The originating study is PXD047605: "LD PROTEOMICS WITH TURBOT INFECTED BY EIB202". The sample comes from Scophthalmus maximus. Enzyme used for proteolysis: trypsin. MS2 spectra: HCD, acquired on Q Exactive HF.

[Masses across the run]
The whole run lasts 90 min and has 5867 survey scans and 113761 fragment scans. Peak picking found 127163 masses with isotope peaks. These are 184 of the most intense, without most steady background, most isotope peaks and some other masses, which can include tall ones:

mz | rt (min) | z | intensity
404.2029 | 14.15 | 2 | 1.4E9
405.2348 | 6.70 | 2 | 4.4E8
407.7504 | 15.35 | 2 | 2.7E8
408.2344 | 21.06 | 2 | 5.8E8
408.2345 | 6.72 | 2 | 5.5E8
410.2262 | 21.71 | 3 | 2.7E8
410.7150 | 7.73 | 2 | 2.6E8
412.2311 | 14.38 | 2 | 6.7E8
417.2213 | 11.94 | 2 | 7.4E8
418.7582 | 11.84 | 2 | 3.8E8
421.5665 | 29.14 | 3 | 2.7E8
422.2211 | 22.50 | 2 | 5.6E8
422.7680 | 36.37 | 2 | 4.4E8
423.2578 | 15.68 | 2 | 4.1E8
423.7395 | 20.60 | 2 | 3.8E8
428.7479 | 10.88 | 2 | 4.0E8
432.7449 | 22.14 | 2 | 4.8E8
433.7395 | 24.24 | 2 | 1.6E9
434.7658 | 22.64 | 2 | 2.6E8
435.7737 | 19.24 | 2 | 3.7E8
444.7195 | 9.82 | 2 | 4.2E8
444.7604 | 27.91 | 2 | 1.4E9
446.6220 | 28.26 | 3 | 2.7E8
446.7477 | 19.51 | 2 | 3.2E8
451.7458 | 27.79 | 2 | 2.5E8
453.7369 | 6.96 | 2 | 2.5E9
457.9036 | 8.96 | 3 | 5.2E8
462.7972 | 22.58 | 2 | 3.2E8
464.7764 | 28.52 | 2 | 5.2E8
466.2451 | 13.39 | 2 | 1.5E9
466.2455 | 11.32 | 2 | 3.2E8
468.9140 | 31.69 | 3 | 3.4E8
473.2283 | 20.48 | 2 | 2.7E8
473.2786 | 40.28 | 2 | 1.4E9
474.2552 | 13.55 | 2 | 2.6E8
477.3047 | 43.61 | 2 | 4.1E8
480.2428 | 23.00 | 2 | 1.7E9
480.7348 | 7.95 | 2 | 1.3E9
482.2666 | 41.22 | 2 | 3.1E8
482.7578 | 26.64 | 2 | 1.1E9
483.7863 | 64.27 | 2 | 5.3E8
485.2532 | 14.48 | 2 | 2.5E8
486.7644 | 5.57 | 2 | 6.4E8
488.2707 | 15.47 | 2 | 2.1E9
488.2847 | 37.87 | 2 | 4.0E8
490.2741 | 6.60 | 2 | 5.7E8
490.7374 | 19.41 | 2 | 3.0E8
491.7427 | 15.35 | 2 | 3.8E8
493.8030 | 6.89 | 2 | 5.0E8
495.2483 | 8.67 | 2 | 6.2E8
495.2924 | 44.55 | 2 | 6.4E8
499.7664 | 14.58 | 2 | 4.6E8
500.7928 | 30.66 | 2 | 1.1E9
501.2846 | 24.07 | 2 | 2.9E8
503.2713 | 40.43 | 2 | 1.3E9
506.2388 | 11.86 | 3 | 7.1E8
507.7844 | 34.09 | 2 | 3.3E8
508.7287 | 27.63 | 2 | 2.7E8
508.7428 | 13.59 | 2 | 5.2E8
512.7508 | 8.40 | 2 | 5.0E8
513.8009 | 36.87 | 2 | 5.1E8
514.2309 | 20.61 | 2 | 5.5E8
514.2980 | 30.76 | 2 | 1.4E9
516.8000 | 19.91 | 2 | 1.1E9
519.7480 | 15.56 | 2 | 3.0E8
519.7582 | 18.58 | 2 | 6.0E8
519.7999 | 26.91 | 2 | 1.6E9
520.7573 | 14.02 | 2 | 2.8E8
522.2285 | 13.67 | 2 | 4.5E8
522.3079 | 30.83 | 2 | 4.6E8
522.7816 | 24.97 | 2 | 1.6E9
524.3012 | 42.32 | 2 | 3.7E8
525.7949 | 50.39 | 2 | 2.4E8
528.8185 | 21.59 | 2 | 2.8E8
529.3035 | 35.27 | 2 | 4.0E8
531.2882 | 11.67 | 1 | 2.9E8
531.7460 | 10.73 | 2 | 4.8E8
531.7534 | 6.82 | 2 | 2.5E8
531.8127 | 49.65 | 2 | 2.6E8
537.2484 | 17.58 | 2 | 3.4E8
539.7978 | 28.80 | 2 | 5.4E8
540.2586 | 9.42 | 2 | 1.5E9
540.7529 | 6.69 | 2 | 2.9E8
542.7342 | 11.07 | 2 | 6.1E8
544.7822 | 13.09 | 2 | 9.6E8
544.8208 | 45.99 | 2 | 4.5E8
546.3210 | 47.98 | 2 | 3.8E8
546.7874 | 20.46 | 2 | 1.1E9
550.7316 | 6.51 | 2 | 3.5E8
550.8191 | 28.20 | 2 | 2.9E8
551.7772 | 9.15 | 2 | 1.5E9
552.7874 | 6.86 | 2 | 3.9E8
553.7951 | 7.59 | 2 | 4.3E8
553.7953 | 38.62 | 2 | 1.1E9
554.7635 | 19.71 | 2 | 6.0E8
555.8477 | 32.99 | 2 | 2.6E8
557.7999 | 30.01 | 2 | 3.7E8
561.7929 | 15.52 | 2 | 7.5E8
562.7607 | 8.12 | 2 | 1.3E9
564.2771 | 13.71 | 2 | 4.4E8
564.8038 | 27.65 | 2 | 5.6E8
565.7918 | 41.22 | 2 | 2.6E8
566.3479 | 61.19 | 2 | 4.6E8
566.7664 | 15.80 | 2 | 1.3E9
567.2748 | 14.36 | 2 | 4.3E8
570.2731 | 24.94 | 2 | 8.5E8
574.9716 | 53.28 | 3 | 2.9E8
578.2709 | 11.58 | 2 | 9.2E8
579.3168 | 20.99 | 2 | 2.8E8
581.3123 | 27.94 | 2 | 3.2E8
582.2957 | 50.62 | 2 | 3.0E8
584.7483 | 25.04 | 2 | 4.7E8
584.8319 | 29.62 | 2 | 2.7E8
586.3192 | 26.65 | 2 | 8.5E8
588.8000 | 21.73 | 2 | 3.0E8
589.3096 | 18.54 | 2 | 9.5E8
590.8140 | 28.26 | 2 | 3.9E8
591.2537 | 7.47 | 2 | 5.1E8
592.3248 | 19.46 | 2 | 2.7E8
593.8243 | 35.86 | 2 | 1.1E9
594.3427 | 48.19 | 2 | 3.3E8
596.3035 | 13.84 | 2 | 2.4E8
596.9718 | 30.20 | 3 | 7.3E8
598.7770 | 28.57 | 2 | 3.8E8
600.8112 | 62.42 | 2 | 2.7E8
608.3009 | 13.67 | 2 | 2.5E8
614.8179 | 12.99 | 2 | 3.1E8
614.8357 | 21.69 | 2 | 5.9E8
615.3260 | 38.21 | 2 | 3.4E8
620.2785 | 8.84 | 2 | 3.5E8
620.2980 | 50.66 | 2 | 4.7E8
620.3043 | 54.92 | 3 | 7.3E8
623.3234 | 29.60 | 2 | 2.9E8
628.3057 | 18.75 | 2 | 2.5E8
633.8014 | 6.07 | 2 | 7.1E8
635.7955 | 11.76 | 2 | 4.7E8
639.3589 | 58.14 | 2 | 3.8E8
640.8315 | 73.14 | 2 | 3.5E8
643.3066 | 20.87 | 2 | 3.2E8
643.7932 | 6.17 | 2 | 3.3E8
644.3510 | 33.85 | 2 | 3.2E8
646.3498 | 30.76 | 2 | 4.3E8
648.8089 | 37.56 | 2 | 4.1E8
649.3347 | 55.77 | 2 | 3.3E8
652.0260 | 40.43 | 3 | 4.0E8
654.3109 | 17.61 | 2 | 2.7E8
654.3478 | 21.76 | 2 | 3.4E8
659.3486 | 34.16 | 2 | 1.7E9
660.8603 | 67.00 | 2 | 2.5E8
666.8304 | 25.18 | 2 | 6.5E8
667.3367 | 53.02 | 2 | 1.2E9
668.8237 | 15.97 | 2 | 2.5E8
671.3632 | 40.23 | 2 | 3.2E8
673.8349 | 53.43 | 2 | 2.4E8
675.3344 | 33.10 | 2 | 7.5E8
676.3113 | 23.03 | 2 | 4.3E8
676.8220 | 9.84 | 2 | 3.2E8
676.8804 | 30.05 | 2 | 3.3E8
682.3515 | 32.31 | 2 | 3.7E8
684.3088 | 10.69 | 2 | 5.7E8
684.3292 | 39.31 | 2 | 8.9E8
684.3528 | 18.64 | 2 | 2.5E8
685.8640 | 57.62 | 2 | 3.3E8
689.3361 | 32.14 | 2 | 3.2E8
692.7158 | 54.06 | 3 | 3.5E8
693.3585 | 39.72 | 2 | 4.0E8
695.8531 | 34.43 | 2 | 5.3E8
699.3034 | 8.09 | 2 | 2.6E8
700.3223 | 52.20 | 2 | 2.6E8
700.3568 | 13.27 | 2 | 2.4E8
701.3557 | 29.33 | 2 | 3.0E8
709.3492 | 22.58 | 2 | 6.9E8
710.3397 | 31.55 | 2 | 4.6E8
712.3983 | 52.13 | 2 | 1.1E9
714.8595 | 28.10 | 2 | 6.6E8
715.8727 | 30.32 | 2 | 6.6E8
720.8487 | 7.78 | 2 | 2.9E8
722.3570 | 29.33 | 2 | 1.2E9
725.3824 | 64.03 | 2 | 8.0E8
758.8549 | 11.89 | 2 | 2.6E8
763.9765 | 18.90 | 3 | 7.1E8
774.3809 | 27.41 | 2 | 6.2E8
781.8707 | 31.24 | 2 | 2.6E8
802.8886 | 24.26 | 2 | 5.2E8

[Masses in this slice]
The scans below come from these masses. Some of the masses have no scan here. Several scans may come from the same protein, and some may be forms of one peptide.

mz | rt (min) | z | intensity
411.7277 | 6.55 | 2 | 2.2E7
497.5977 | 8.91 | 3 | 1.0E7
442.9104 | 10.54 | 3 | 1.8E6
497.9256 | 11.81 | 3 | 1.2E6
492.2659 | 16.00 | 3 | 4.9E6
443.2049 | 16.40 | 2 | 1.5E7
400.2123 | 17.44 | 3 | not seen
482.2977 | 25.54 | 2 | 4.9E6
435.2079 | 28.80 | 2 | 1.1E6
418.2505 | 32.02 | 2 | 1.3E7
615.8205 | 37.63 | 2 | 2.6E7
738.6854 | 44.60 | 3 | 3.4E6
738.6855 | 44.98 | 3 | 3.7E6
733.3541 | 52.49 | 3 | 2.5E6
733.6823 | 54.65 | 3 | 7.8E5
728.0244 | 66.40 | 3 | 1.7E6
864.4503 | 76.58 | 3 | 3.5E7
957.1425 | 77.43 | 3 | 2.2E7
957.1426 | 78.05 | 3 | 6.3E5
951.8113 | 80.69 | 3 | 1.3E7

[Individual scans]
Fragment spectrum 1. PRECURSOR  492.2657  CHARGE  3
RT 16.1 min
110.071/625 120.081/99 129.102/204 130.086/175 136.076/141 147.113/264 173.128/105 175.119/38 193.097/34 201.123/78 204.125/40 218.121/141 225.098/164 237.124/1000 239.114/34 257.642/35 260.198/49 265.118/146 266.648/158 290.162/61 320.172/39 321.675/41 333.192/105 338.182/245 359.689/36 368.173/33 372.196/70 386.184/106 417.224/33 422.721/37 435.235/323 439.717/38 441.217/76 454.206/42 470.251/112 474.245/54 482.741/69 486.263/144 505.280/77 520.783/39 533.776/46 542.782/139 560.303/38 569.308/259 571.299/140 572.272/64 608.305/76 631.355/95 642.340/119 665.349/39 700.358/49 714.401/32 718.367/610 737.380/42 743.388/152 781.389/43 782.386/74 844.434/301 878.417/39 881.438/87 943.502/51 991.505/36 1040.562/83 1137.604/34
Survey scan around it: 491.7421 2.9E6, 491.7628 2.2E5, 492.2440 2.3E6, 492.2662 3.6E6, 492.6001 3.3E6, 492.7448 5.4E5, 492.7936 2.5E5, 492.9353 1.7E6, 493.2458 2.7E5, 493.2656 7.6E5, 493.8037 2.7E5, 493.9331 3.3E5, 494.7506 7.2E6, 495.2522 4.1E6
Peak annotations: 147.113 [y1] | 260.198 [y2] | 505.280 [y4] | 642.340 [y5] | 321.675 [y5²⁺] | 743.388 [y6] | 372.196 [y6²⁺] | 844.434 [y7] | 422.721 [y7²⁺] | 943.502 [y8] | 1040.562 [y9] | 520.783 [y9²⁺] | 1137.604 [y10] | 569.308 [y10²⁺] | 225.098 [b2] | 338.182 [b3] | 435.235 [b4] | 218.121 [b4²⁺] | 266.648 [b5²⁺] | 631.355 [b6] | 417.224 [b8²⁺] | 542.782 [b10²⁺] | 608.305 [b11²⁺] | 129.102 [y1-H2O] | 130.086 [y1-NH3] | 560.303 [y10-H2O²⁺] | 320.172 [b3-H2O] | 257.642 [b5-H2O²⁺] | 714.401 [b7-H2O] | 533.776 [b10-H2O²⁺] | 486.263 [precursor-H2O³⁺] | 173.128 [internal SL-CO] | 201.123 [internal SL] | 239.114 [internal TH] | 454.206 [internal TTHN] | 110.071 [imm. H]
Top hit: HSLPPVTTHNMLK [confident, 99%]

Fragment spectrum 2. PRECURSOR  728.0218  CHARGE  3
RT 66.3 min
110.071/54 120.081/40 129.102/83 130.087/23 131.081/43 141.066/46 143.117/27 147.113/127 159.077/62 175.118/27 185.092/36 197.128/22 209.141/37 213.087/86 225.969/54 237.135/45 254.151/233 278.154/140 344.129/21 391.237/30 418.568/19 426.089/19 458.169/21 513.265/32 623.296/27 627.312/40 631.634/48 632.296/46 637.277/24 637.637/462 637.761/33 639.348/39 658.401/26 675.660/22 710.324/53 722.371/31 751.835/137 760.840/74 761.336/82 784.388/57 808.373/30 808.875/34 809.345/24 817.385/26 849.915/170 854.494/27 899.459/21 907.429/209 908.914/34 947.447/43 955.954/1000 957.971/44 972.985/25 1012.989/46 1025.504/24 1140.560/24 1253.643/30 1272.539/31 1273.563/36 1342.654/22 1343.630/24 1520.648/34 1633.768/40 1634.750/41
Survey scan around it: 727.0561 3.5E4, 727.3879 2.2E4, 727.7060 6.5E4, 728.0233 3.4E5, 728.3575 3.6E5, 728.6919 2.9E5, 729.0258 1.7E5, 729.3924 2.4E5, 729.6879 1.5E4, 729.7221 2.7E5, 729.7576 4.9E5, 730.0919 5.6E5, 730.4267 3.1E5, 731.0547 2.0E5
Peak annotations: 147.113 [y1] | 278.154 [y2] | 391.237 [y3] | 639.348 [y5] | 1025.504 [y8] | 513.265 [y8²⁺] | 627.312 [y10²⁺] | 784.388 [y13²⁺] | 849.915 [y14²⁺] | 907.429 [y15²⁺] | 955.954 [y16²⁺] | 637.637 [y16³⁺] | 159.077 [b2] | 129.102 [y1-H2O] | 130.087 [y1-NH3] | 947.447 [y16-NH3²⁺] | 141.066 [b2-H2O] | 254.151 [b3-H2O] | 131.081 [a2] | 185.092 [internal PD-CO] | 213.087 [internal PD] | 344.129 [internal PDM] | 458.169 [internal PDMN] | 120.081 [imm. F]
Top hit: GTIPDMNSILDRDDFTIMK [confident, 99%]

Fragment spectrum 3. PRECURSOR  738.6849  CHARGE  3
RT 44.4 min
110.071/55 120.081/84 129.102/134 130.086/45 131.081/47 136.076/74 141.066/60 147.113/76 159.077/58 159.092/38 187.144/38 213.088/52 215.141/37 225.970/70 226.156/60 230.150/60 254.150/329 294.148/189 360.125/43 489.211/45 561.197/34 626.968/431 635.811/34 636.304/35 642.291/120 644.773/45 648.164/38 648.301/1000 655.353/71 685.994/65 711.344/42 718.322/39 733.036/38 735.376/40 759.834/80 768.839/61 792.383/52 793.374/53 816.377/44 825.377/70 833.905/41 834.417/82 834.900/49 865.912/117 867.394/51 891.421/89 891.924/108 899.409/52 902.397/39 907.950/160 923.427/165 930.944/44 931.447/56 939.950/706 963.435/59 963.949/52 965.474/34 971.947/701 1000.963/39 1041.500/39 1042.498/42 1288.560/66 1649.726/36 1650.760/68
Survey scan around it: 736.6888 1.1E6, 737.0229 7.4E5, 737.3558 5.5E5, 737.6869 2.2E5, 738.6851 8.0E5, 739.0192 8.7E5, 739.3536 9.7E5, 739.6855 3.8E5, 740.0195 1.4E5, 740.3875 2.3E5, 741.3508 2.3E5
Against scan 2, the neutral mass is about 31.99 Da heavier. The peaks in common include that scan's b2 and y1. Moved by the same mass, divided by the ion's charge: scan 2's y14²⁺ to 865.912, y15²⁺ to 923.427, y16²⁺ to 971.947, y16³⁺ to 648.301.
Peak annotations: 147.113 [y1] | 294.148 [y2] | 655.353 [y5] | 1041.500 [y8] | 735.376 [y12²⁺] | 792.383 [y13²⁺] | 865.912 [y14²⁺] | 923.427 [y15²⁺] | 971.947 [y16²⁺] | 648.301 [y16³⁺] | 685.994 [y17³⁺] | 159.077 [b2] | 129.102 [y1-H2O] | 130.086 [y1-NH3] | 230.150 [y2-CH4SO] | 867.394 [y7-H2O] | 833.905 [y14-CH4SO²⁺] | 891.421 [y15-CH4SO²⁺] | 939.950 [y16-CH4SO²⁺] | 963.435 [y16-NH3²⁺] | 141.066 [b2-H2O] | 254.150 [b3-H2O] | 131.081 [a2] | 360.125 [internal PDM[Oxidation]] | 561.197 [internal PDM[Oxidation]NS] | 120.081 [imm. F] | 891.924 [y15-CH4SO²⁺+i] | 1042.498 [y8+i]
Top hit: GTIPDM[Oxidation]NSILDRDDFTIM[Oxidation]K [confident, 99%]

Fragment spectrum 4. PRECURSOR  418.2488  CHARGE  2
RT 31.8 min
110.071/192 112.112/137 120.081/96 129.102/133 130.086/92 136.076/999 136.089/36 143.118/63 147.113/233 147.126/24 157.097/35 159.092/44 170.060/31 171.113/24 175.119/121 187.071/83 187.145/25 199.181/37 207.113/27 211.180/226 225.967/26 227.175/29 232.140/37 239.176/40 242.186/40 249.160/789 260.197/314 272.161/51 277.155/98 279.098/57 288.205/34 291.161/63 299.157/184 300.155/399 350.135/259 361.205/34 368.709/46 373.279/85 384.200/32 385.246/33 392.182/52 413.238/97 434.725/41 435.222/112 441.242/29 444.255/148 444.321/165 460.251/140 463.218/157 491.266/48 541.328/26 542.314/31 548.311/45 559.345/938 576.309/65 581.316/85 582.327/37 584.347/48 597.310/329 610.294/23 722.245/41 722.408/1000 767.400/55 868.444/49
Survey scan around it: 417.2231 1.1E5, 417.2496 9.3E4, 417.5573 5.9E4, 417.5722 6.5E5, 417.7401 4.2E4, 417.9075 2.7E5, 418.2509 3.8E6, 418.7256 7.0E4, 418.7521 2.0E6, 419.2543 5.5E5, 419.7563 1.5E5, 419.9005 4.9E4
Peak annotations: 147.113 [y1] | 260.197 [y2] | 373.279 [y3] | 444.321 [y4] | 559.345 [y5] | 722.408 [y6] | 277.155 [b2] | 392.182 [b3] | 463.218 [b4] | 129.102 [y1-H2O] | 130.086 [y1-NH3] | 242.186 [y2-H2O] | 542.314 [y5-NH3] | 249.160 [a2] | 435.222 [a4] | 187.071 [internal DA] | 199.181 [internal LL-CO] | 227.175 [internal LL] | 279.098 [internal YD] | 300.155 [internal DAL] | 350.135 [internal YDA] | 413.238 [internal DALL] | 136.076 [imm. Y]
Top hit: LYDALLK [confident, 99%]
Probable co-eluting peptide: VGIITWHPTAR (3+, m/z 417.57): 157.097 [b2] | 175.119 [y1] | 444.255 [y4] | 581.316 [y5] | 767.400 [y6] | 868.444 [y7]

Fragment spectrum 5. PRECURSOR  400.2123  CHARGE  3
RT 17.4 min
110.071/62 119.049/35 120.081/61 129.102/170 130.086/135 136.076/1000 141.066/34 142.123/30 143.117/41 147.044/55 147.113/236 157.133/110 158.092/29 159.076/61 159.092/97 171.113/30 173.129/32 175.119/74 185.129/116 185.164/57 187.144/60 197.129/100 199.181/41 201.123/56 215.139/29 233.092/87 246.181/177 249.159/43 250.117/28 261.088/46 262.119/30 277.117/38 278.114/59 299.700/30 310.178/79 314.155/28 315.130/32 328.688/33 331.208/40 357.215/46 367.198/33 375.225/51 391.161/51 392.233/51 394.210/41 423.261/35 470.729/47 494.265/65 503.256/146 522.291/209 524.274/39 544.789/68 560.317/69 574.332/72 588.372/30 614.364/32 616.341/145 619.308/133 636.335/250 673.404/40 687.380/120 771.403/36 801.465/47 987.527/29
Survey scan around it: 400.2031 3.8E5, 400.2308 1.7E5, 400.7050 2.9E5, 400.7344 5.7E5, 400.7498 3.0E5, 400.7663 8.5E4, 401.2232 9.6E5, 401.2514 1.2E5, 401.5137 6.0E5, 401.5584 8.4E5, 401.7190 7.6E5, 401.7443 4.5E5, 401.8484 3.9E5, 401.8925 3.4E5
Peak annotations: 147.113 [y1] | 246.181 [y2] | 328.688 [y6²⁺] | 771.403 [y7] | 129.102 [y1-H2O] | 130.086 [y1-NH3] | 470.729 [y8-NH3²⁺] | 394.210 [precursor-H2O³⁺] | 110.071 [imm. H] | 159.092 [imm. W]
Top hit: QLWDTAHTVK [fairly confident, 90%]

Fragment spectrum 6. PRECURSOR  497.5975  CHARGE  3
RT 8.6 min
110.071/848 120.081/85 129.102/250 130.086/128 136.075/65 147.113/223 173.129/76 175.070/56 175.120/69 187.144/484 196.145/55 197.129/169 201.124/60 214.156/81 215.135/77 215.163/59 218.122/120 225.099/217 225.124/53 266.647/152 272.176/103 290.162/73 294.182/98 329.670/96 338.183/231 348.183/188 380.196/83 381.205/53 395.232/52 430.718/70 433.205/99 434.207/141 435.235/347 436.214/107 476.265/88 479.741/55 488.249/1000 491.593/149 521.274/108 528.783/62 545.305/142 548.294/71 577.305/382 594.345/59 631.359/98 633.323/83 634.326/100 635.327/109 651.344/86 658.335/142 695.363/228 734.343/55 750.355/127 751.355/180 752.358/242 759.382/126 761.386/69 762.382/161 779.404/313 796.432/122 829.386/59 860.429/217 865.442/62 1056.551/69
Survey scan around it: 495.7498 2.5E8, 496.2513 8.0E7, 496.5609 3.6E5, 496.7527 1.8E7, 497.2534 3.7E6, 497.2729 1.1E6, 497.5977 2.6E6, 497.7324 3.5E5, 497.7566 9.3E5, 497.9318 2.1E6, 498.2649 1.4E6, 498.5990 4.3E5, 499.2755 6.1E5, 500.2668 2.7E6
Compared with scan 1, this peptide measures about 16.00 Da heavier. Shared peaks include scan 1's b2, b3, b4, b4²⁺, b5²⁺, b6 and y1. Shifted by that mass, divided by the ion's charge: that scan's y4 to 521.274, y5 to 658.335, y5²⁺ to 329.670, y6 to 759.382, y6²⁺ to 380.196.
Peak annotations: 147.113 [y1] | 521.274 [y4] | 658.335 [y5] | 329.670 [y5²⁺] | 759.382 [y6] | 380.196 [y6²⁺] | 860.429 [y7] | 430.718 [y7²⁺] | 1056.551 [y9] | 528.783 [y9²⁺] | 577.305 [y10²⁺] | 225.099 [b2] | 338.183 [b3] | 435.235 [b4] | 218.122 [b4²⁺] | 266.647 [b5²⁺] | 631.359 [b6] | 129.102 [y1-H2O] | 130.086 [y1-NH3] | 796.432 [y7-CH4SO] | 545.305 [y10-CH4SO²⁺] | 476.265 [precursor-CH4SO³⁺] | 491.593 [precursor-H2O³⁺] | 294.182 [internal PPV] | 395.232 [internal SLPP] | 110.071 [imm. H]
Top hit: HSLPPVTTHNM[Oxidation]LK [confident, 99%]

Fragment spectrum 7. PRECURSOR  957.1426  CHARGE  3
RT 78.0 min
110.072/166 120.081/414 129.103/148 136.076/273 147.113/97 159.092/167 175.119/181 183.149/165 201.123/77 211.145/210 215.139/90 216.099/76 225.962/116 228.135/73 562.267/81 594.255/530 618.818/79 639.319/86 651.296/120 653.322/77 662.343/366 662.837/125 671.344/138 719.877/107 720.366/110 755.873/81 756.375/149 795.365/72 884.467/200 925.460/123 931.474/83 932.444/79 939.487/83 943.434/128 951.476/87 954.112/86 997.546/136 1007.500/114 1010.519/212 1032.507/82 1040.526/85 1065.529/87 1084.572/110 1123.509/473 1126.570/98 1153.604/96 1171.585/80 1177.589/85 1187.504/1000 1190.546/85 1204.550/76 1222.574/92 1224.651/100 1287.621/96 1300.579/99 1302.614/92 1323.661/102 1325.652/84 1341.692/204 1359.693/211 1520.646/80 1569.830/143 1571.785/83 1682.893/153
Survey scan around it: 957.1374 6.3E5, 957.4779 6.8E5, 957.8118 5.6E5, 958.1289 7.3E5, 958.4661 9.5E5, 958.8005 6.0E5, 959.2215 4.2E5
Peak annotations: 175.119 [y1] | 943.434 [y7] | 1187.504 [y9] | 594.255 [y9²⁺] | 1300.579 [y10] | 755.873 [y12²⁺] | 884.467 [b7] | 997.546 [b8] | 1084.572 [b9] | 1359.693 [b12] | 1569.830 [b14] | 1682.893 [b15] | 1123.509 [y9-CH4SO] | 1153.604 [b10-H2O] | 1341.692 [b12-H2O] | 671.344 [b12-H2O²⁺] | 719.877 [b13-H2O²⁺] | 951.476 [precursor-NH3³⁺] | 183.149 [internal PL-CO] | 201.123 [internal LS] | 211.145 [internal PL] | 110.072 [imm. H] | 120.081 [imm. F] | 136.076 [imm. Y]
Top hit: IIFHPEFLSSTSPLLPM[Oxidation]DYEDFVR [fairly confident, 90%]

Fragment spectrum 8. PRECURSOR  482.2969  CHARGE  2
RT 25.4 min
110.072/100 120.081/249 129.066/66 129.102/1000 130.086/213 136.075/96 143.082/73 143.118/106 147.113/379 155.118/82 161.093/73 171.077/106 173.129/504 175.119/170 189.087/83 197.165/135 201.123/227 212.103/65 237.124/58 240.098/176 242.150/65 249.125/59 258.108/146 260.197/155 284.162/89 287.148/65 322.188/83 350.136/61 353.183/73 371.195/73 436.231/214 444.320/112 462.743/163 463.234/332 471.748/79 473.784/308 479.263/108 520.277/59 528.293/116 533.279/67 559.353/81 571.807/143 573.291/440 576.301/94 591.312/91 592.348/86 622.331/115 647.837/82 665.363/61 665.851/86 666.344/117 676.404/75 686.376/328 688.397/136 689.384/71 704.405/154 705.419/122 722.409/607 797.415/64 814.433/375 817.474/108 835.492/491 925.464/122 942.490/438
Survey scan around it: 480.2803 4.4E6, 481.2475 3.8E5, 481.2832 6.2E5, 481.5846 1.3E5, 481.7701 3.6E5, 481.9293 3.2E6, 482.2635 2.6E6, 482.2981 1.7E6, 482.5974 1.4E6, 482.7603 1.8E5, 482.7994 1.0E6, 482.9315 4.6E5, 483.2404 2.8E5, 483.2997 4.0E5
Against scan 4, the neutral mass is about 128.10 Da heavier. The peaks in common include that scan's y1, y2, y4, y5 and y6. Shifted by that mass: that scan's b3 to 520.277 (b4 here), b4 to 591.312 (b5 here).
Peak annotations: 147.113 [y1] | 260.197 [y2] | 444.320 [y4] | 559.353 [y5] | 722.409 [y6] | 835.492 [y7] | 520.277 [b4] | 591.312 [b5] | 704.405 [b6] | 817.474 [b7] | 129.102 [y1-H2O] | 130.086 [y1-NH3] | 676.404 [a6] | 473.784 [precursor-NH3²⁺] | 350.136 [internal YDA] | 136.075 [imm. Y]
Top hit: KLYDALLK [confident, 99%]
Probable co-eluting peptide: LSTSIQQLHNFR (3+, m/z 481.93): 175.119 [y1] | 201.123 [b2] | 322.188 [y2] | 436.231 [y3] | 573.291 [y4] | 686.376 [y5] | 814.433 [y6] | 942.490 [y7]

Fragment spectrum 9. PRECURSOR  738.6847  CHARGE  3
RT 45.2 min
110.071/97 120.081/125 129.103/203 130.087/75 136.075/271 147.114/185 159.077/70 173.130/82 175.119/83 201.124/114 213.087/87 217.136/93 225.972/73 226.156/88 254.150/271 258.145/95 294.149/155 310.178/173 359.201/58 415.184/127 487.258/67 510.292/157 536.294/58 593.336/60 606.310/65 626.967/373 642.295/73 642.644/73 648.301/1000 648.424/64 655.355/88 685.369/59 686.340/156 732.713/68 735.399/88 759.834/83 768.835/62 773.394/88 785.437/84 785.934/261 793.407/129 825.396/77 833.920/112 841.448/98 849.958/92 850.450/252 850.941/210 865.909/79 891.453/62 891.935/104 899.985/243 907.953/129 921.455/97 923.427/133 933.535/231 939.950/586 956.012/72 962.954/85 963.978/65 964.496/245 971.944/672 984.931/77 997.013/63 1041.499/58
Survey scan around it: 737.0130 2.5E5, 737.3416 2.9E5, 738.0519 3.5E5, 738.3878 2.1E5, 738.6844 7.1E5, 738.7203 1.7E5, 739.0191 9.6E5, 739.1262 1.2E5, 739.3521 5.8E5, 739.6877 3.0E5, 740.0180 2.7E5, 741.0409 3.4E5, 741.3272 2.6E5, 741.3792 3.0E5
The same precursor as scan 3. Shared peaks include scan 3's y1, y2, y5, y8, y14²⁺, y15²⁺, y16²⁺ and y16³⁺.
Peak annotations: 147.114 [y1] | 294.149 [y2] | 655.355 [y5] | 1041.499 [y8] | 865.909 [y14²⁺] | 923.427 [y15²⁺] | 971.944 [y16²⁺] | 648.301 [y16³⁺] | 159.077 [b2] | 129.103 [y1-H2O] | 130.087 [y1-NH3] | 939.950 [y16-CH4SO²⁺] | 962.954 [y16-H2O²⁺] | 254.150 [b3-H2O] | 120.081 [imm. F]
Top hit: GTIPDM[Oxidation]NSILDRDDFTIM[Oxidation]K [fairly confident, 90%]

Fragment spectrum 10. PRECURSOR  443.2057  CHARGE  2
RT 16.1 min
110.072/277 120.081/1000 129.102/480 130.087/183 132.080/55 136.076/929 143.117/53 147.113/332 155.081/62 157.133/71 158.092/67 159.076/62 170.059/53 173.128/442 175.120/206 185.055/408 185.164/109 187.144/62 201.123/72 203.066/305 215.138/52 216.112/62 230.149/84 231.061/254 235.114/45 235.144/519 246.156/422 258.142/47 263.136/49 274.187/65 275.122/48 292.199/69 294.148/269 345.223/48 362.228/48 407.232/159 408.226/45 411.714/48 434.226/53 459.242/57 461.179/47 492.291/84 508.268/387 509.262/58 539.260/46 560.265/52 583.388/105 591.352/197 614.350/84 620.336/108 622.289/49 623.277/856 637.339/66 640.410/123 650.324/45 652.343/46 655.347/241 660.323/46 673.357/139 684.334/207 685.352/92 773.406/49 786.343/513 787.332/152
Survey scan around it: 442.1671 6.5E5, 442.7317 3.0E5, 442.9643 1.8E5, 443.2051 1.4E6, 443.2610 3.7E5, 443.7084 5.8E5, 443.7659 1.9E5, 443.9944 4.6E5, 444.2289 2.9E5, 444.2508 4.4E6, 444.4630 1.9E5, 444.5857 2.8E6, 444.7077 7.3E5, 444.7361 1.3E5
Against scan 9, this peptide measures about 1328.64 Da lighter. The peaks in common include that scan's y1, y2 and y5.
Peak annotations: 147.113 [y1] | 294.148 [y2] | 407.232 [y3] | 655.347 [y5] | 231.061 [b2] | 129.102 [y1-H2O] | 130.087 [y1-NH3] | 230.149 [y2-CH4SO] | 591.352 [y5-CH4SO] | 637.339 [y5-H2O] | 203.066 [a2] | 120.081 [imm. F]
Top hit: DDFTIM[Oxidation]K [fairly confident, 95%]

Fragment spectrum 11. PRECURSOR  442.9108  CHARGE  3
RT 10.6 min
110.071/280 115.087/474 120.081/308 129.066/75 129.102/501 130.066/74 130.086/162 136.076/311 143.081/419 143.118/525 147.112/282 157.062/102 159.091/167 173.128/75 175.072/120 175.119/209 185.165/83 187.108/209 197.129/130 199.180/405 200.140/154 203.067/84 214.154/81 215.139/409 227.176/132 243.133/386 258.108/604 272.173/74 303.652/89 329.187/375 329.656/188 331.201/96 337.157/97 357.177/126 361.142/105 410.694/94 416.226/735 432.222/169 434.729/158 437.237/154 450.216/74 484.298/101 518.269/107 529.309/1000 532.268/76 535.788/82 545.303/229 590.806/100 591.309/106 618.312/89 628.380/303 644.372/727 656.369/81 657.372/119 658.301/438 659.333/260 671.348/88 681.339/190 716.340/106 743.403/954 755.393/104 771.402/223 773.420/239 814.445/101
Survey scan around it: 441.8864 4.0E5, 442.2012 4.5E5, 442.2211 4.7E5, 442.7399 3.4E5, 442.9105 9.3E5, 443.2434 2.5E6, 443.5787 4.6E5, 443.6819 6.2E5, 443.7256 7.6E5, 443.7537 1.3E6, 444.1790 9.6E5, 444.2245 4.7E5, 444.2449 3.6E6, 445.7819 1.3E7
Peak annotations: 147.112 [y1] | 656.369 [y6] | 771.402 [y7] | 535.788 [y9²⁺] | 671.348 [b5] | 590.806 [b10²⁺] | 129.102 [y1-H2O] | 130.086 [y1-NH3] | 120.081 [b2-H2O²⁺] | 532.268 [b9-H2O²⁺] | 437.237 [precursor-NH3³⁺] | 110.071 [imm. H] | 159.091 [imm. W] | 591.309 [b10²⁺+i]
Top hit: KQLWDTAHTVK [fairly confident, 90%]
Probable co-eluting peptide: AADVISGPR (2+, m/z 443.24): 143.081 [b2] | 175.119 [y1] | 258.108 [b3] | 272.173 [y2] | 357.177 [b4] | 416.226 [y4] | 529.309 [y5] | 628.380 [y6] | 743.403 [y7] | 814.445 [y8]

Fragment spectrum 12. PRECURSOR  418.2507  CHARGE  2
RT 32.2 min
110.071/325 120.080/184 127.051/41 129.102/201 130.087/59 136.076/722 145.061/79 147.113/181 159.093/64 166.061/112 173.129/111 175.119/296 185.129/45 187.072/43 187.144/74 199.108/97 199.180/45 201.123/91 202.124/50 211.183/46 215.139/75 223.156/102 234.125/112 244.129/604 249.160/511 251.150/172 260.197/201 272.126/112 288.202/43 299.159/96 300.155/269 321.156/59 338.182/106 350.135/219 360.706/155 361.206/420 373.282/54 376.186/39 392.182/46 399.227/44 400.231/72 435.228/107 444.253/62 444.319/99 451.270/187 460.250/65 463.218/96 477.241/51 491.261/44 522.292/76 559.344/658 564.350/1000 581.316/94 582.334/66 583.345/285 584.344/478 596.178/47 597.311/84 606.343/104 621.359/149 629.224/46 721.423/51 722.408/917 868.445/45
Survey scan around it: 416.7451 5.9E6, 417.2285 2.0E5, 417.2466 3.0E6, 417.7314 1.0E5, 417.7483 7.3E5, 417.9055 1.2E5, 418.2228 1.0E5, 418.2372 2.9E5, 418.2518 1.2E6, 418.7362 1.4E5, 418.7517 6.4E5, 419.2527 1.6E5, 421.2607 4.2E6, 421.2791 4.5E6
Same precursor as scan 4 and at about the same time. The peaks in common include scan 4's b3, b4, y1, y2, y3, y4, y5 and y6.
Peak annotations: 147.113 [y1] | 260.197 [y2] | 373.282 [y3] | 444.319 [y4] | 559.344 [y5] | 722.408 [y6] | 392.182 [b3] | 463.218 [b4] | 129.102 [y1-H2O] | 130.087 [y1-NH3] | 249.160 [a2] | 300.155 [internal DAL] | 350.135 [internal YDA] | 136.076 [imm. Y]
Top hit: LYDALLK [confident, 99%]

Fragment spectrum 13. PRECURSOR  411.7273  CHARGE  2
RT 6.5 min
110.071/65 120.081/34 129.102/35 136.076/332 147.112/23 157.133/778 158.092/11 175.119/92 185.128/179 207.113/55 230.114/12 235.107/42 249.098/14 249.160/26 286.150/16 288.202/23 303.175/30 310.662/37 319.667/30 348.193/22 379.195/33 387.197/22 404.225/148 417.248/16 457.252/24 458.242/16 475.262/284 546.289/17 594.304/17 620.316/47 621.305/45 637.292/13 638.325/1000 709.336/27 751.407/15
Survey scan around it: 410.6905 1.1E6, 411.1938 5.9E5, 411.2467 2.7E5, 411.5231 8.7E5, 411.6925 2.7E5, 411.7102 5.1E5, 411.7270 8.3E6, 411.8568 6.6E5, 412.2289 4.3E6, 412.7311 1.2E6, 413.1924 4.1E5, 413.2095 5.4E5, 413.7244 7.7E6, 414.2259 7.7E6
Peak annotations: 175.119 [y1] | 303.175 [y2] | 404.225 [y3] | 475.262 [y4] | 638.325 [y5] | 319.667 [y5²⁺] | 751.407 [y6] | 185.128 [b2] | 348.193 [b3] | 158.092 [y1-NH3] | 286.150 [y2-NH3] | 387.197 [y3-NH3] | 457.252 [y4-H2O] | 620.316 [y5-H2O] | 621.305 [y5-NH3] | 310.662 [y5-H2O²⁺] | 157.133 [a2] | 207.113 [internal YA-CO] | 230.114 [internal TQ] | 235.107 [internal YA] | 136.076 [imm. Y]
Top hit: AIYATQR [confident, 99%]

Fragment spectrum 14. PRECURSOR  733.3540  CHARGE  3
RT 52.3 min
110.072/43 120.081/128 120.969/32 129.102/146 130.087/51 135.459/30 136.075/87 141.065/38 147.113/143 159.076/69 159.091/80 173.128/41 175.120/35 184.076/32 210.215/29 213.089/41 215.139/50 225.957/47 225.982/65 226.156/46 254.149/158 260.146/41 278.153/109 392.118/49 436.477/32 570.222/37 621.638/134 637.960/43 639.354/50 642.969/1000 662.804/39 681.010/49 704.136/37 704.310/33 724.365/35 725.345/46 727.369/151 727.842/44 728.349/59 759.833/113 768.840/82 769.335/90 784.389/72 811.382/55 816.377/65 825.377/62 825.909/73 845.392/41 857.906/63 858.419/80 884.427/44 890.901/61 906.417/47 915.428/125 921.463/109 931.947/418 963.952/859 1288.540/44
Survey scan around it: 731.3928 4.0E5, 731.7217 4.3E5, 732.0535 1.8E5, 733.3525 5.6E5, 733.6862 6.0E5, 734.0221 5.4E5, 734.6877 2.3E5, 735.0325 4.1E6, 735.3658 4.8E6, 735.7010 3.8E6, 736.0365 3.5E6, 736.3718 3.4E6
Relative to scan 9, the neutral mass is about 15.99 Da lighter. The peaks in common include scan 9's b2 and y1. Shifted by that mass, divided by the ion's charge: scan 9's y2 to 278.153, y5 to 639.354, y14²⁺ to 857.906, y15²⁺ to 915.428, y16²⁺ to 963.952.
Peak annotations: 147.113 [y1] | 278.153 [y2] | 639.354 [y5] | 727.369 [y12²⁺] | 784.389 [y13²⁺] | 857.906 [y14²⁺] | 915.428 [y15²⁺] | 963.952 [y16²⁺] | 642.969 [y16³⁺] | 159.076 [b2] | 129.102 [y1-H2O] | 130.087 [y1-NH3] | 825.909 [y14-CH4SO²⁺] | 906.417 [y15-H2O²⁺] | 931.947 [y16-CH4SO²⁺] | 141.065 [b2-H2O] | 254.149 [b3-H2O] | 120.081 [imm. F]
Top hit: GTIPDM[Oxidation]NSILDRDDFTIMK [confident, 99%]

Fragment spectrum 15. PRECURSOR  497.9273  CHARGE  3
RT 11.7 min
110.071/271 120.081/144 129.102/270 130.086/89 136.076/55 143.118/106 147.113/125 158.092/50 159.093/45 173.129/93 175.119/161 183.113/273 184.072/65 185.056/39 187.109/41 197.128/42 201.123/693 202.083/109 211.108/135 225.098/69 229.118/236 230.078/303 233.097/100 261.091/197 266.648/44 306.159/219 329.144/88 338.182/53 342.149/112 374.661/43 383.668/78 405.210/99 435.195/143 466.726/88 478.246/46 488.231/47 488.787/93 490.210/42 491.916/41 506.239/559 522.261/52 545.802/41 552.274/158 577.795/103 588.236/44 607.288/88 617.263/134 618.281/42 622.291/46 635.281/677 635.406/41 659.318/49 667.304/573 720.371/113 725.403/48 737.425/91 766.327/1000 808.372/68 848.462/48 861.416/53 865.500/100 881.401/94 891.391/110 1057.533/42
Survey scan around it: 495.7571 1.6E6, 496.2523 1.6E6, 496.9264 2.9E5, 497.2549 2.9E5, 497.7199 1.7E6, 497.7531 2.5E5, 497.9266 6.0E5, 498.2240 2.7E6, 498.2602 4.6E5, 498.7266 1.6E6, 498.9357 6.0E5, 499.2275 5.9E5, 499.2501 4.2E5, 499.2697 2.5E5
Compared with scan 6, this peptide measures about 0.99 Da heavier. Shared peaks include that scan's b2, b3, b5²⁺ and y1. Shifted by that mass, divided by the ion's charge: scan 6's y4 to 522.261, y5 to 659.318, y7 to 861.416, y9 to 1057.533, y10²⁺ to 577.795.
Peak annotations: 147.113 [y1] | 522.261 [y4] | 659.318 [y5] | 861.416 [y7] | 1057.533 [y9] | 577.795 [y10²⁺] | 225.098 [b2] | 338.182 [b3] | 266.648 [b5²⁺] | 129.102 [y1-H2O] | 130.086 [y1-NH3] | 545.802 [y10-CH4SO²⁺] | 491.916 [precursor-H2O³⁺] | 110.071 [imm. H]
Top hit: HSLPPVTTHN[Deamidated]M[Oxidation]LK [fairly confident, 85%] or none of these [doubtful, 15%]

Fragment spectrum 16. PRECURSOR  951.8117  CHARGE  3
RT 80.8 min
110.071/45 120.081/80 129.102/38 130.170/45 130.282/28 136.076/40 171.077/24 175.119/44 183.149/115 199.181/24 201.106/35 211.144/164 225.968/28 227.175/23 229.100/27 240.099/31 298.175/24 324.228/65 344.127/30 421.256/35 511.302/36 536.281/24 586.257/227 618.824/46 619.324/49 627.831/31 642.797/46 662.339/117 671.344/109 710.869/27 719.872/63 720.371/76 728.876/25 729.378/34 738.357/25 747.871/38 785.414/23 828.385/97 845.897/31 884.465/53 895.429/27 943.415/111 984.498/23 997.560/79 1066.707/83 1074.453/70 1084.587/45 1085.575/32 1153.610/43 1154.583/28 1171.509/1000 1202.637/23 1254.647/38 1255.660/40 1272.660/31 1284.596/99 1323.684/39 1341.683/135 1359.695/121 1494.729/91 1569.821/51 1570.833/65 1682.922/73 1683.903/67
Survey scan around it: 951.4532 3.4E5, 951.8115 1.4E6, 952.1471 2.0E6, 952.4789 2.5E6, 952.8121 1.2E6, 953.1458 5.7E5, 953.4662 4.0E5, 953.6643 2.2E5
Compared with scan 7, this peptide measures about 15.99 Da lighter. Shared peaks include that scan's b7, b8, b9, b12, b14, b15, y1 and y7. Shifted by that mass, divided by the ion's charge: that scan's y9 to 1171.509, y9²⁺ to 586.257, y10 to 1284.596, y12²⁺ to 747.871.
Peak annotations: 175.119 [y1] | 421.256 [y3] | 536.281 [y4] | 828.385 [y6] | 943.415 [y7] | 1074.453 [y8] | 1171.509 [y9] | 586.257 [y9²⁺] | 1284.596 [y10] | 642.797 [y10²⁺] | 1494.729 [y12] | 747.871 [y12²⁺] | 227.175 [b2] | 511.302 [b4] | 884.465 [b7] | 997.560 [b8] | 1084.587 [b9] | 1272.660 [b11] | 1359.695 [b12] | 728.876 [b13²⁺] | 1569.821 [b14] | 785.414 [b14²⁺] | 1682.922 [b15] | 1153.610 [b10-H2O] | 1254.647 [b11-H2O] | 627.831 [b11-H2O²⁺] | 1341.683 [b12-H2O] | 671.344 [b12-H2O²⁺] | 719.872 [b13-H2O²⁺] | 199.181 [a2] | 183.149 [internal PL-CO] | 201.106 [internal PM-CO] | 211.144 [internal PL] | 229.100 [internal PM] | 298.175 [internal SPL] | 324.228 [internal PLL] | 344.127 [internal PMD] | 110.071 [imm. H] | 120.081 [imm. F] | 136.076 [imm. Y] | 720.371 [b13-H2O²⁺+i] | 729.378 [b13²⁺+i] | 1255.660 [b11-H2O+i] | 1570.833 [b14+i]
Top hit: IIFHPEFLSSTSPLLPMDYEDFVR [confident, 99%]

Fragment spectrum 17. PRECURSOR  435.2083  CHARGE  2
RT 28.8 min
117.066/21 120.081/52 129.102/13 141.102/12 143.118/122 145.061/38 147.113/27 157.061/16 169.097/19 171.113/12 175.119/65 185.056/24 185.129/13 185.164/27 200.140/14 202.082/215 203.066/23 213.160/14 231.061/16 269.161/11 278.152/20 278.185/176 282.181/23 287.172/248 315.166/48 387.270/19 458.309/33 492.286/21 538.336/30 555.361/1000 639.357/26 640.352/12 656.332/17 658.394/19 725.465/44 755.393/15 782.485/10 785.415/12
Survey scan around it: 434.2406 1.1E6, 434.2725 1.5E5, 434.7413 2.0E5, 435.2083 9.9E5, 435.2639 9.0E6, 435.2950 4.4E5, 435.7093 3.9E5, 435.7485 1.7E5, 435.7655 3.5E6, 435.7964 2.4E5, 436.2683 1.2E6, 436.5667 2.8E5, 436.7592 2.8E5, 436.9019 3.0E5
Compared with scan 10, the neutral mass is about 15.99 Da lighter. Shared peaks include scan 10's b2 and y1. Moved by the same mass: that scan's y2 to 278.152, y5 to 639.357.
Peak annotations: 147.113 [y1] | 278.152 [y2] | 492.286 [y4] | 639.357 [y5] | 231.061 [b2] | 129.102 [y1-H2O] | 203.066 [a2] | 120.081 [imm. F]
Top hit: DDFTIMK [fairly confident, 90%]

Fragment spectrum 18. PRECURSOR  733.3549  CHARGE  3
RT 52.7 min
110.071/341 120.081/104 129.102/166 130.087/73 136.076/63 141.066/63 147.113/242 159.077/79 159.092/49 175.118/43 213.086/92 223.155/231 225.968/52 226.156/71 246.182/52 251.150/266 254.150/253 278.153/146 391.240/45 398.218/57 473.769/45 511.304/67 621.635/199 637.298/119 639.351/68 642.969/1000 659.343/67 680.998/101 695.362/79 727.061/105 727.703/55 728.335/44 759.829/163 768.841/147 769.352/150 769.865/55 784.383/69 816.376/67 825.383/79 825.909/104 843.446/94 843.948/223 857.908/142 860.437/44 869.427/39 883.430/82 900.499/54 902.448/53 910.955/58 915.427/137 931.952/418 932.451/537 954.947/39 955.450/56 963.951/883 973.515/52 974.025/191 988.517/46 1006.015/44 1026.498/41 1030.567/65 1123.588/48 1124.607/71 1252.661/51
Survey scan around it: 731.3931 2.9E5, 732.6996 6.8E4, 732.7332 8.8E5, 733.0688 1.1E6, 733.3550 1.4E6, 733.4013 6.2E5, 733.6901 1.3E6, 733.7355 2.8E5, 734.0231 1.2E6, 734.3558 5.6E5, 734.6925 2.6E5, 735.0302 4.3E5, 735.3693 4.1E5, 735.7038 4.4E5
The same precursor as scan 14 and at about the same time. Recurring here: that scan's y1, y2, y5, y13²⁺, y14²⁺, y15²⁺, y16²⁺ and y16³⁺.
Peak annotations: 147.113 [y1] | 278.153 [y2] | 391.240 [y3] | 639.351 [y5] | 784.383 [y13²⁺] | 857.908 [y14²⁺] | 915.427 [y15²⁺] | 963.951 [y16²⁺] | 642.969 [y16³⁺] | 159.077 [b2] | 129.102 [y1-H2O] | 130.087 [y1-NH3] | 825.909 [y14-CH4SO²⁺] | 883.430 [y15-CH4SO²⁺] | 931.952 [y16-CH4SO²⁺] | 954.947 [y16-H2O²⁺] | 955.450 [y16-NH3²⁺] | 141.066 [b2-H2O] | 254.150 [b3-H2O] | 120.081 [imm. F] | 932.451 [y16-CH4SO²⁺+i]
Top hit: GTIPDM[Oxidation]NSILDRDDFTIMK [confident, 99%]

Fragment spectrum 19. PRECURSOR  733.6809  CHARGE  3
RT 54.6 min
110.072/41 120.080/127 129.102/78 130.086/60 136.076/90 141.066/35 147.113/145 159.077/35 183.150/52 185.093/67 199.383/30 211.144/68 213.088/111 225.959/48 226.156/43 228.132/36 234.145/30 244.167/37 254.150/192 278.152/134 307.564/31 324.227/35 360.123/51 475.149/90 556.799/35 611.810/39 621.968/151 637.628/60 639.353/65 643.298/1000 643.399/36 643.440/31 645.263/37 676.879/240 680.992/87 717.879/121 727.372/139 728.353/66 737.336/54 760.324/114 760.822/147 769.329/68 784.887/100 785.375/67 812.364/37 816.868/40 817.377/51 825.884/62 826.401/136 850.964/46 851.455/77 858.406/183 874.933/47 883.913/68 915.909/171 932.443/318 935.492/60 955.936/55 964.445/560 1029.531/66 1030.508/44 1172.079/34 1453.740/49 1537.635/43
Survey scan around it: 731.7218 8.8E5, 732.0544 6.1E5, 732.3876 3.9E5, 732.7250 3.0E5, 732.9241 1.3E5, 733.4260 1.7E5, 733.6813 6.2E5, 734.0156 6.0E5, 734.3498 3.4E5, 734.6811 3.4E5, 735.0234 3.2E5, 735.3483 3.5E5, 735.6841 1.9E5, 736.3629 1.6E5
Compared with scan 18, the neutral mass is about 0.98 Da heavier. The peaks in common include that scan's b2, y1, y2 and y5. Shifted by that mass, divided by the ion's charge: that scan's y13²⁺ to 784.887, y14²⁺ to 858.406, y15²⁺ to 915.909, y16²⁺ to 964.445, y16³⁺ to 643.298.
Peak annotations: 147.113 [y1] | 278.152 [y2] | 639.353 [y5] | 1453.740 [y12] | 727.372 [y12²⁺] | 784.887 [y13²⁺] | 858.406 [y14²⁺] | 915.909 [y15²⁺] | 964.445 [y16²⁺] | 643.298 [y16³⁺] | 680.992 [y17³⁺] | 159.077 [b2] | 129.102 [y1-H2O] | 130.086 [y1-NH3] | 826.401 [y14-CH4SO²⁺] | 883.913 [y15-CH4SO²⁺] | 932.443 [y16-CH4SO²⁺] | 955.936 [y16-NH3²⁺] | 141.066 [b2-H2O] | 254.150 [b3-H2O] | 244.167 [a3] | 360.123 [internal PDM[Oxidation]] | 475.149 [internal PDM[Oxidation]N[Deamidated]] | 120.080 [imm. F]
Top hit: GTIPDM[Oxidation]N[Deamidated]SILDRDDFTIMK [confident, 99%]

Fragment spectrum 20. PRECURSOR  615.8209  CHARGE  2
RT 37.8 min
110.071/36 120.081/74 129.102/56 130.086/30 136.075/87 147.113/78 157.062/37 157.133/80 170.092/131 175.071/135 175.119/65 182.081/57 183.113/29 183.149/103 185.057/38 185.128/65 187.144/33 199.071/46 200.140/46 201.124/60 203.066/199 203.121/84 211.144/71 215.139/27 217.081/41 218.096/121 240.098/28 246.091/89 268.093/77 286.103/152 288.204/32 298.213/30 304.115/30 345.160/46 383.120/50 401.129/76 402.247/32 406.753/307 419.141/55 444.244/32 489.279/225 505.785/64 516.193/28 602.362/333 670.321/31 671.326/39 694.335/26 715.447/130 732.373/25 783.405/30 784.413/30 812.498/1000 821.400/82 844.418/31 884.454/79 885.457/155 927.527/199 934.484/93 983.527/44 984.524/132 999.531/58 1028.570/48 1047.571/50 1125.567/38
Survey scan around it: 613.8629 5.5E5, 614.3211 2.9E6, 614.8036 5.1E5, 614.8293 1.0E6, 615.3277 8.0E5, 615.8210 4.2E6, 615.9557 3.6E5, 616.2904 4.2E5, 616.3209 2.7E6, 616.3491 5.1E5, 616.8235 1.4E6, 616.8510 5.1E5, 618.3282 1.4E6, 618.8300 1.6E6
Peak annotations: 175.119 [y1] | 288.204 [y2] | 402.247 [y3] | 489.279 [y4] | 602.362 [y5] | 715.447 [y6] | 812.498 [y7] | 406.753 [y7²⁺] | 927.527 [y8] | 1028.570 [y9] | 203.066 [b2] | 304.115 [b3] | 419.141 [b4] | 516.193 [b5] | 505.785 [y9-H2O²⁺] | 185.057 [b2-H2O] | 286.103 [b3-H2O] | 401.129 [b4-H2O] | 175.071 [a2] | 183.113 [internal LS-H2O] | 183.149 [internal PI-CO] | 199.071 [internal TD-H2O] | 201.124 [internal LS] | 211.144 [internal PI] | 217.081 [internal TD]
Top hit: DSTDPILSNIR [confident, 99%]
Probable co-eluting peptide: NMVTLTC[Carbamidomethyl]YVK (2+, m/z 614.81): 147.113 [y1] | 246.091 [b2] | 345.160 [b3] | 670.321 [y5] | 783.405 [y6] | 884.454 [y7] | 983.527 [y8]

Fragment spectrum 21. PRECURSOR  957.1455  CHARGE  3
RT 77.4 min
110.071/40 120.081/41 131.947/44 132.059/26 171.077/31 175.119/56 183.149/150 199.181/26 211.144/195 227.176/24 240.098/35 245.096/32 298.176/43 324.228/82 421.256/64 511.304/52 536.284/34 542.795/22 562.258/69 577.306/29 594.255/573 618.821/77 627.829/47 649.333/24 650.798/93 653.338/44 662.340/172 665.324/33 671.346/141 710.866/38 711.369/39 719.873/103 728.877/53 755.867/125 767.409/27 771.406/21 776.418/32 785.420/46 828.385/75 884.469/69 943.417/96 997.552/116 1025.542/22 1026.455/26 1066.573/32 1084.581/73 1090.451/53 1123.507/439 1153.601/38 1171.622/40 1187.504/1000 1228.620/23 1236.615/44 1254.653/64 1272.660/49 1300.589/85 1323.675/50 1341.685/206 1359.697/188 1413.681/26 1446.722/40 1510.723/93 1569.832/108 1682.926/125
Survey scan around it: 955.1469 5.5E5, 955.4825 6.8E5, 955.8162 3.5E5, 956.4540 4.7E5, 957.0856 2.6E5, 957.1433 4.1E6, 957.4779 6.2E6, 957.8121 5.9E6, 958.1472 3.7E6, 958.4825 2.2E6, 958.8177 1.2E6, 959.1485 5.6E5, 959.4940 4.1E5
The same precursor as scan 7. Shared peaks include scan 7's b14, b15, y1, y7, y9, y9²⁺, y10 and y12²⁺.
Peak annotations: 175.119 [y1] | 421.256 [y3] | 536.284 [y4] | 665.324 [y5] | 828.385 [y6] | 943.417 [y7] | 1090.451 [y8] | 1187.504 [y9] | 594.255 [y9²⁺] | 1300.589 [y10] | 650.798 [y10²⁺] | 1413.681 [y11] | 1510.723 [y12] | 755.867 [y12²⁺] | 227.176 [b2] | 511.304 [b4] | 884.469 [b7] | 997.552 [b8] | 1084.581 [b9] | 542.795 [b9²⁺] | 1171.622 [b10] | 1272.660 [b11] | 1359.697 [b12] | 728.877 [b13²⁺] | 1569.832 [b14] | 785.420 [b14²⁺] | 1682.926 [b15] | 1026.455 [y8-CH4SO] | 1123.507 [y9-CH4SO] | 562.258 [y9-CH4SO²⁺] | 1446.722 [y12-CH4SO] | 1066.573 [b9-H2O] | 1153.601 [b10-H2O] | 577.306 [b10-H2O²⁺] | 1254.653 [b11-H2O] | 627.829 [b11-H2O²⁺] | 1341.685 [b12-H2O] | 671.346 [b12-H2O²⁺] | 719.873 [b13-H2O²⁺] | 776.418 [b14-H2O²⁺] | 199.181 [a2] | 183.149 [internal PL-CO] | 211.144 [internal PL] | 245.096 [internal PM[Oxidation]] | 298.176 [internal SPL] | 324.228 [internal PLL] | 110.071 [imm. H] | 120.081 [imm. F]
Top hit: IIFHPEFLSSTSPLLPM[Oxidation]DYEDFVR [confident, 99%]

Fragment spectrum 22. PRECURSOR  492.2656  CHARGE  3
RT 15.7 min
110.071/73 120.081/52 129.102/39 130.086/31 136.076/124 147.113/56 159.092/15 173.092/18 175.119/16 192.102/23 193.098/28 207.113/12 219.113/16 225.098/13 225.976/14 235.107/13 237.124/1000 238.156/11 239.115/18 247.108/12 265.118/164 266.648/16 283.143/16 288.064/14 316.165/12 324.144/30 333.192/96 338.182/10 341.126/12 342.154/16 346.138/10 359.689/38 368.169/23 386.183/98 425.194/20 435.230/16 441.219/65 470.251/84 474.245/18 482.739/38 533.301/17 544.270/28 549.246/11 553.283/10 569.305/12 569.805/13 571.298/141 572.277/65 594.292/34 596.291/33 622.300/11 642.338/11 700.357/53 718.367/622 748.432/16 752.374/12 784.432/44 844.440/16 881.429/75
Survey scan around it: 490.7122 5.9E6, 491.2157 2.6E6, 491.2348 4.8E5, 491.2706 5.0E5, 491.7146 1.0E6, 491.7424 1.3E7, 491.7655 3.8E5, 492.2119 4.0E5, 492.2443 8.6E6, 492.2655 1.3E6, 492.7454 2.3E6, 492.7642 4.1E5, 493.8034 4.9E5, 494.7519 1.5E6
Same precursor as scan 1 and at about the same time. Recurring here: that scan's b2, b3, b4, b5²⁺, y1, y5, y7 and y10²⁺.
Peak annotations: 147.113 [y1] | 642.338 [y5] | 844.440 [y7] | 569.305 [y10²⁺] | 225.098 [b2] | 338.182 [b3] | 435.230 [b4] | 266.648 [b5²⁺] | 129.102 [y1-H2O] | 130.086 [y1-NH3] | 110.071 [imm. H] | 569.805 [y10²⁺+i]
Top hit: HSLPPVTTHNMLK [fairly confident, 90%]
Probable co-eluting peptide: TYFTHWK (2+, m/z 491.74): 265.118 [b2] | 333.192 [y2] | 470.251 [y3] | 571.298 [y4] | 718.367 [y5] | 881.429 [y6]

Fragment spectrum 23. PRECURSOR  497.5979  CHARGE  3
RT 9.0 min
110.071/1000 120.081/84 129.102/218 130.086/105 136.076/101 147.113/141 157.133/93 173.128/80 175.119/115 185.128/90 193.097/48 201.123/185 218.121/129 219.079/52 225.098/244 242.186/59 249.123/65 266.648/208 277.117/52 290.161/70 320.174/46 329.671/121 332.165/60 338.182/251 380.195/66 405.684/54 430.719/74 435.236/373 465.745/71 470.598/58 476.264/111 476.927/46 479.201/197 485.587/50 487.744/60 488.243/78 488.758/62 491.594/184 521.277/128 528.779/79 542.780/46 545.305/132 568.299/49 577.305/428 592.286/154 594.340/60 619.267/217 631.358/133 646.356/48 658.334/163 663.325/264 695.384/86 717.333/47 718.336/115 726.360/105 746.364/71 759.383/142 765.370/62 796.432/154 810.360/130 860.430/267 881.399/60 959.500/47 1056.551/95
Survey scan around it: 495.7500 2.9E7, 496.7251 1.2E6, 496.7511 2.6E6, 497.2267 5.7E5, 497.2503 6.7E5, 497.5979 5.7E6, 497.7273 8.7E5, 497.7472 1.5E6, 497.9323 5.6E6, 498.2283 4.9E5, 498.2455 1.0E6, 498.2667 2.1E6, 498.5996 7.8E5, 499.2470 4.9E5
The same precursor as scan 6 and at about the same time. Shared peaks include scan 6's y5²⁺, y6, y6²⁺, y7, y7²⁺, y9, y9²⁺ and y10²⁺.
Peak annotations: 147.113 [y1] | 521.277 [y4] | 658.334 [y5] | 329.671 [y5²⁺] | 759.383 [y6] | 380.195 [y6²⁺] | 860.430 [y7] | 430.719 [y7²⁺] | 959.500 [y8] | 1056.551 [y9] | 528.779 [y9²⁺] | 577.305 [y10²⁺] | 225.098 [b2] | 338.182 [b3] | 435.236 [b4] | 218.121 [b4²⁺] | 266.648 [b5²⁺] | 631.358 [b6] | 542.780 [b10²⁺] | 129.102 [y1-H2O] | 130.086 [y1-NH3] | 242.186 [y2-H2O] | 594.340 [y5-CH4SO] | 695.384 [y6-CH4SO] | 796.432 [y7-CH4SO] | 545.305 [y10-CH4SO²⁺] | 568.299 [y10-H2O²⁺] | 320.174 [b3-H2O] | 476.264 [precursor-CH4SO³⁺] | 491.594 [precursor-H2O³⁺] | 173.128 [internal SL-CO] | 201.123 [internal SL] | 110.071 [imm. H]
Top hit: HSLPPVTTHNM[Oxidation]LK [confident, 99%]

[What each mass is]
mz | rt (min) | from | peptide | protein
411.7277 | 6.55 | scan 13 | AIYATQR | Glycogen [starch] synthase (A0A2U9B260)
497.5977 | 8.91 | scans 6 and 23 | HSLPPVTTHNM[Oxidation]LK | Glycogen [starch] synthase (A0A2U9B260)
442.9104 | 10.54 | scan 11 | KQLWDTAHTVK | Glycogen [starch] synthase (A0A2U9B260)
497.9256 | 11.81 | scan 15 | HSLPPVTTHN[Deamidated]M[Oxidation]LK | Glycogen [starch] synthase (A0A2U9B260)
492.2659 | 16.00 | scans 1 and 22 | HSLPPVTTHNMLK | Glycogen [starch] synthase (A0A2U9B260)
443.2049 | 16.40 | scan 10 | DDFTIM[Oxidation]K | Glycogen [starch] synthase (A0A2U9B260)
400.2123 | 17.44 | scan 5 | QLWDTAHTVK | Glycogen [starch] synthase (A0A2U9B260)
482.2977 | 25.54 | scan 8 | KLYDALLK | Glycogen [starch] synthase (A0A2U9B260)
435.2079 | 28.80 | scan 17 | DDFTIMK | Glycogen [starch] synthase (A0A2U9B260)
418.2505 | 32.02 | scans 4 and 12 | LYDALLK | Glycogen [starch] synthase (A0A2U9B260)
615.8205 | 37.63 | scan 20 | DSTDPILSNIR | Glycogen [starch] synthase (A0A2U9B260)
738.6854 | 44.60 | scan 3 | GTIPDM[Oxidation]NSILDRDDFTIM[Oxidation]K | Glycogen [starch] synthase (A0A2U9B260)
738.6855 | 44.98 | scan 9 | GTIPDM[Oxidation]NSILDRDDFTIM[Oxidation]K | Glycogen [starch] synthase (A0A2U9B260)
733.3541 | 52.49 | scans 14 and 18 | GTIPDM[Oxidation]NSILDRDDFTIMK | Glycogen [starch] synthase (A0A2U9B260)
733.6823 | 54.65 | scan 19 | GTIPDM[Oxidation]N[Deamidated]SILDRDDFTIMK | Glycogen [starch] synthase (A0A2U9B260)
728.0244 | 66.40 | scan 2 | GTIPDMNSILDRDDFTIMK | Glycogen [starch] synthase (A0A2U9B260)
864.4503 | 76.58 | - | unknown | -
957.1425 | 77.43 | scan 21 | IIFHPEFLSSTSPLLPM[Oxidation]DYEDFVR | Glycogen [starch] synthase (A0A2U9B260)
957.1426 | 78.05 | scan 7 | IIFHPEFLSSTSPLLPM[Oxidation]DYEDFVR | Glycogen [starch] synthase (A0A2U9B260)
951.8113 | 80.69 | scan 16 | IIFHPEFLSSTSPLLPMDYEDFVR | Glycogen [starch] synthase (A0A2U9B260)

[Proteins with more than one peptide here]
- Scans 1, 2, 3, 4, 5, 6, 7, 8, 9, 10, 11, 12, 13, 14, 15, 16, 17, 18, 19, 20, 21, 22 and 23: 10 peptides of Glycogen [starch] synthase (SMAX5B_007693, A0A2U9B260). These scans cover residues 389-399, 405-431, 433-463 and 477-500 of its 704 residues.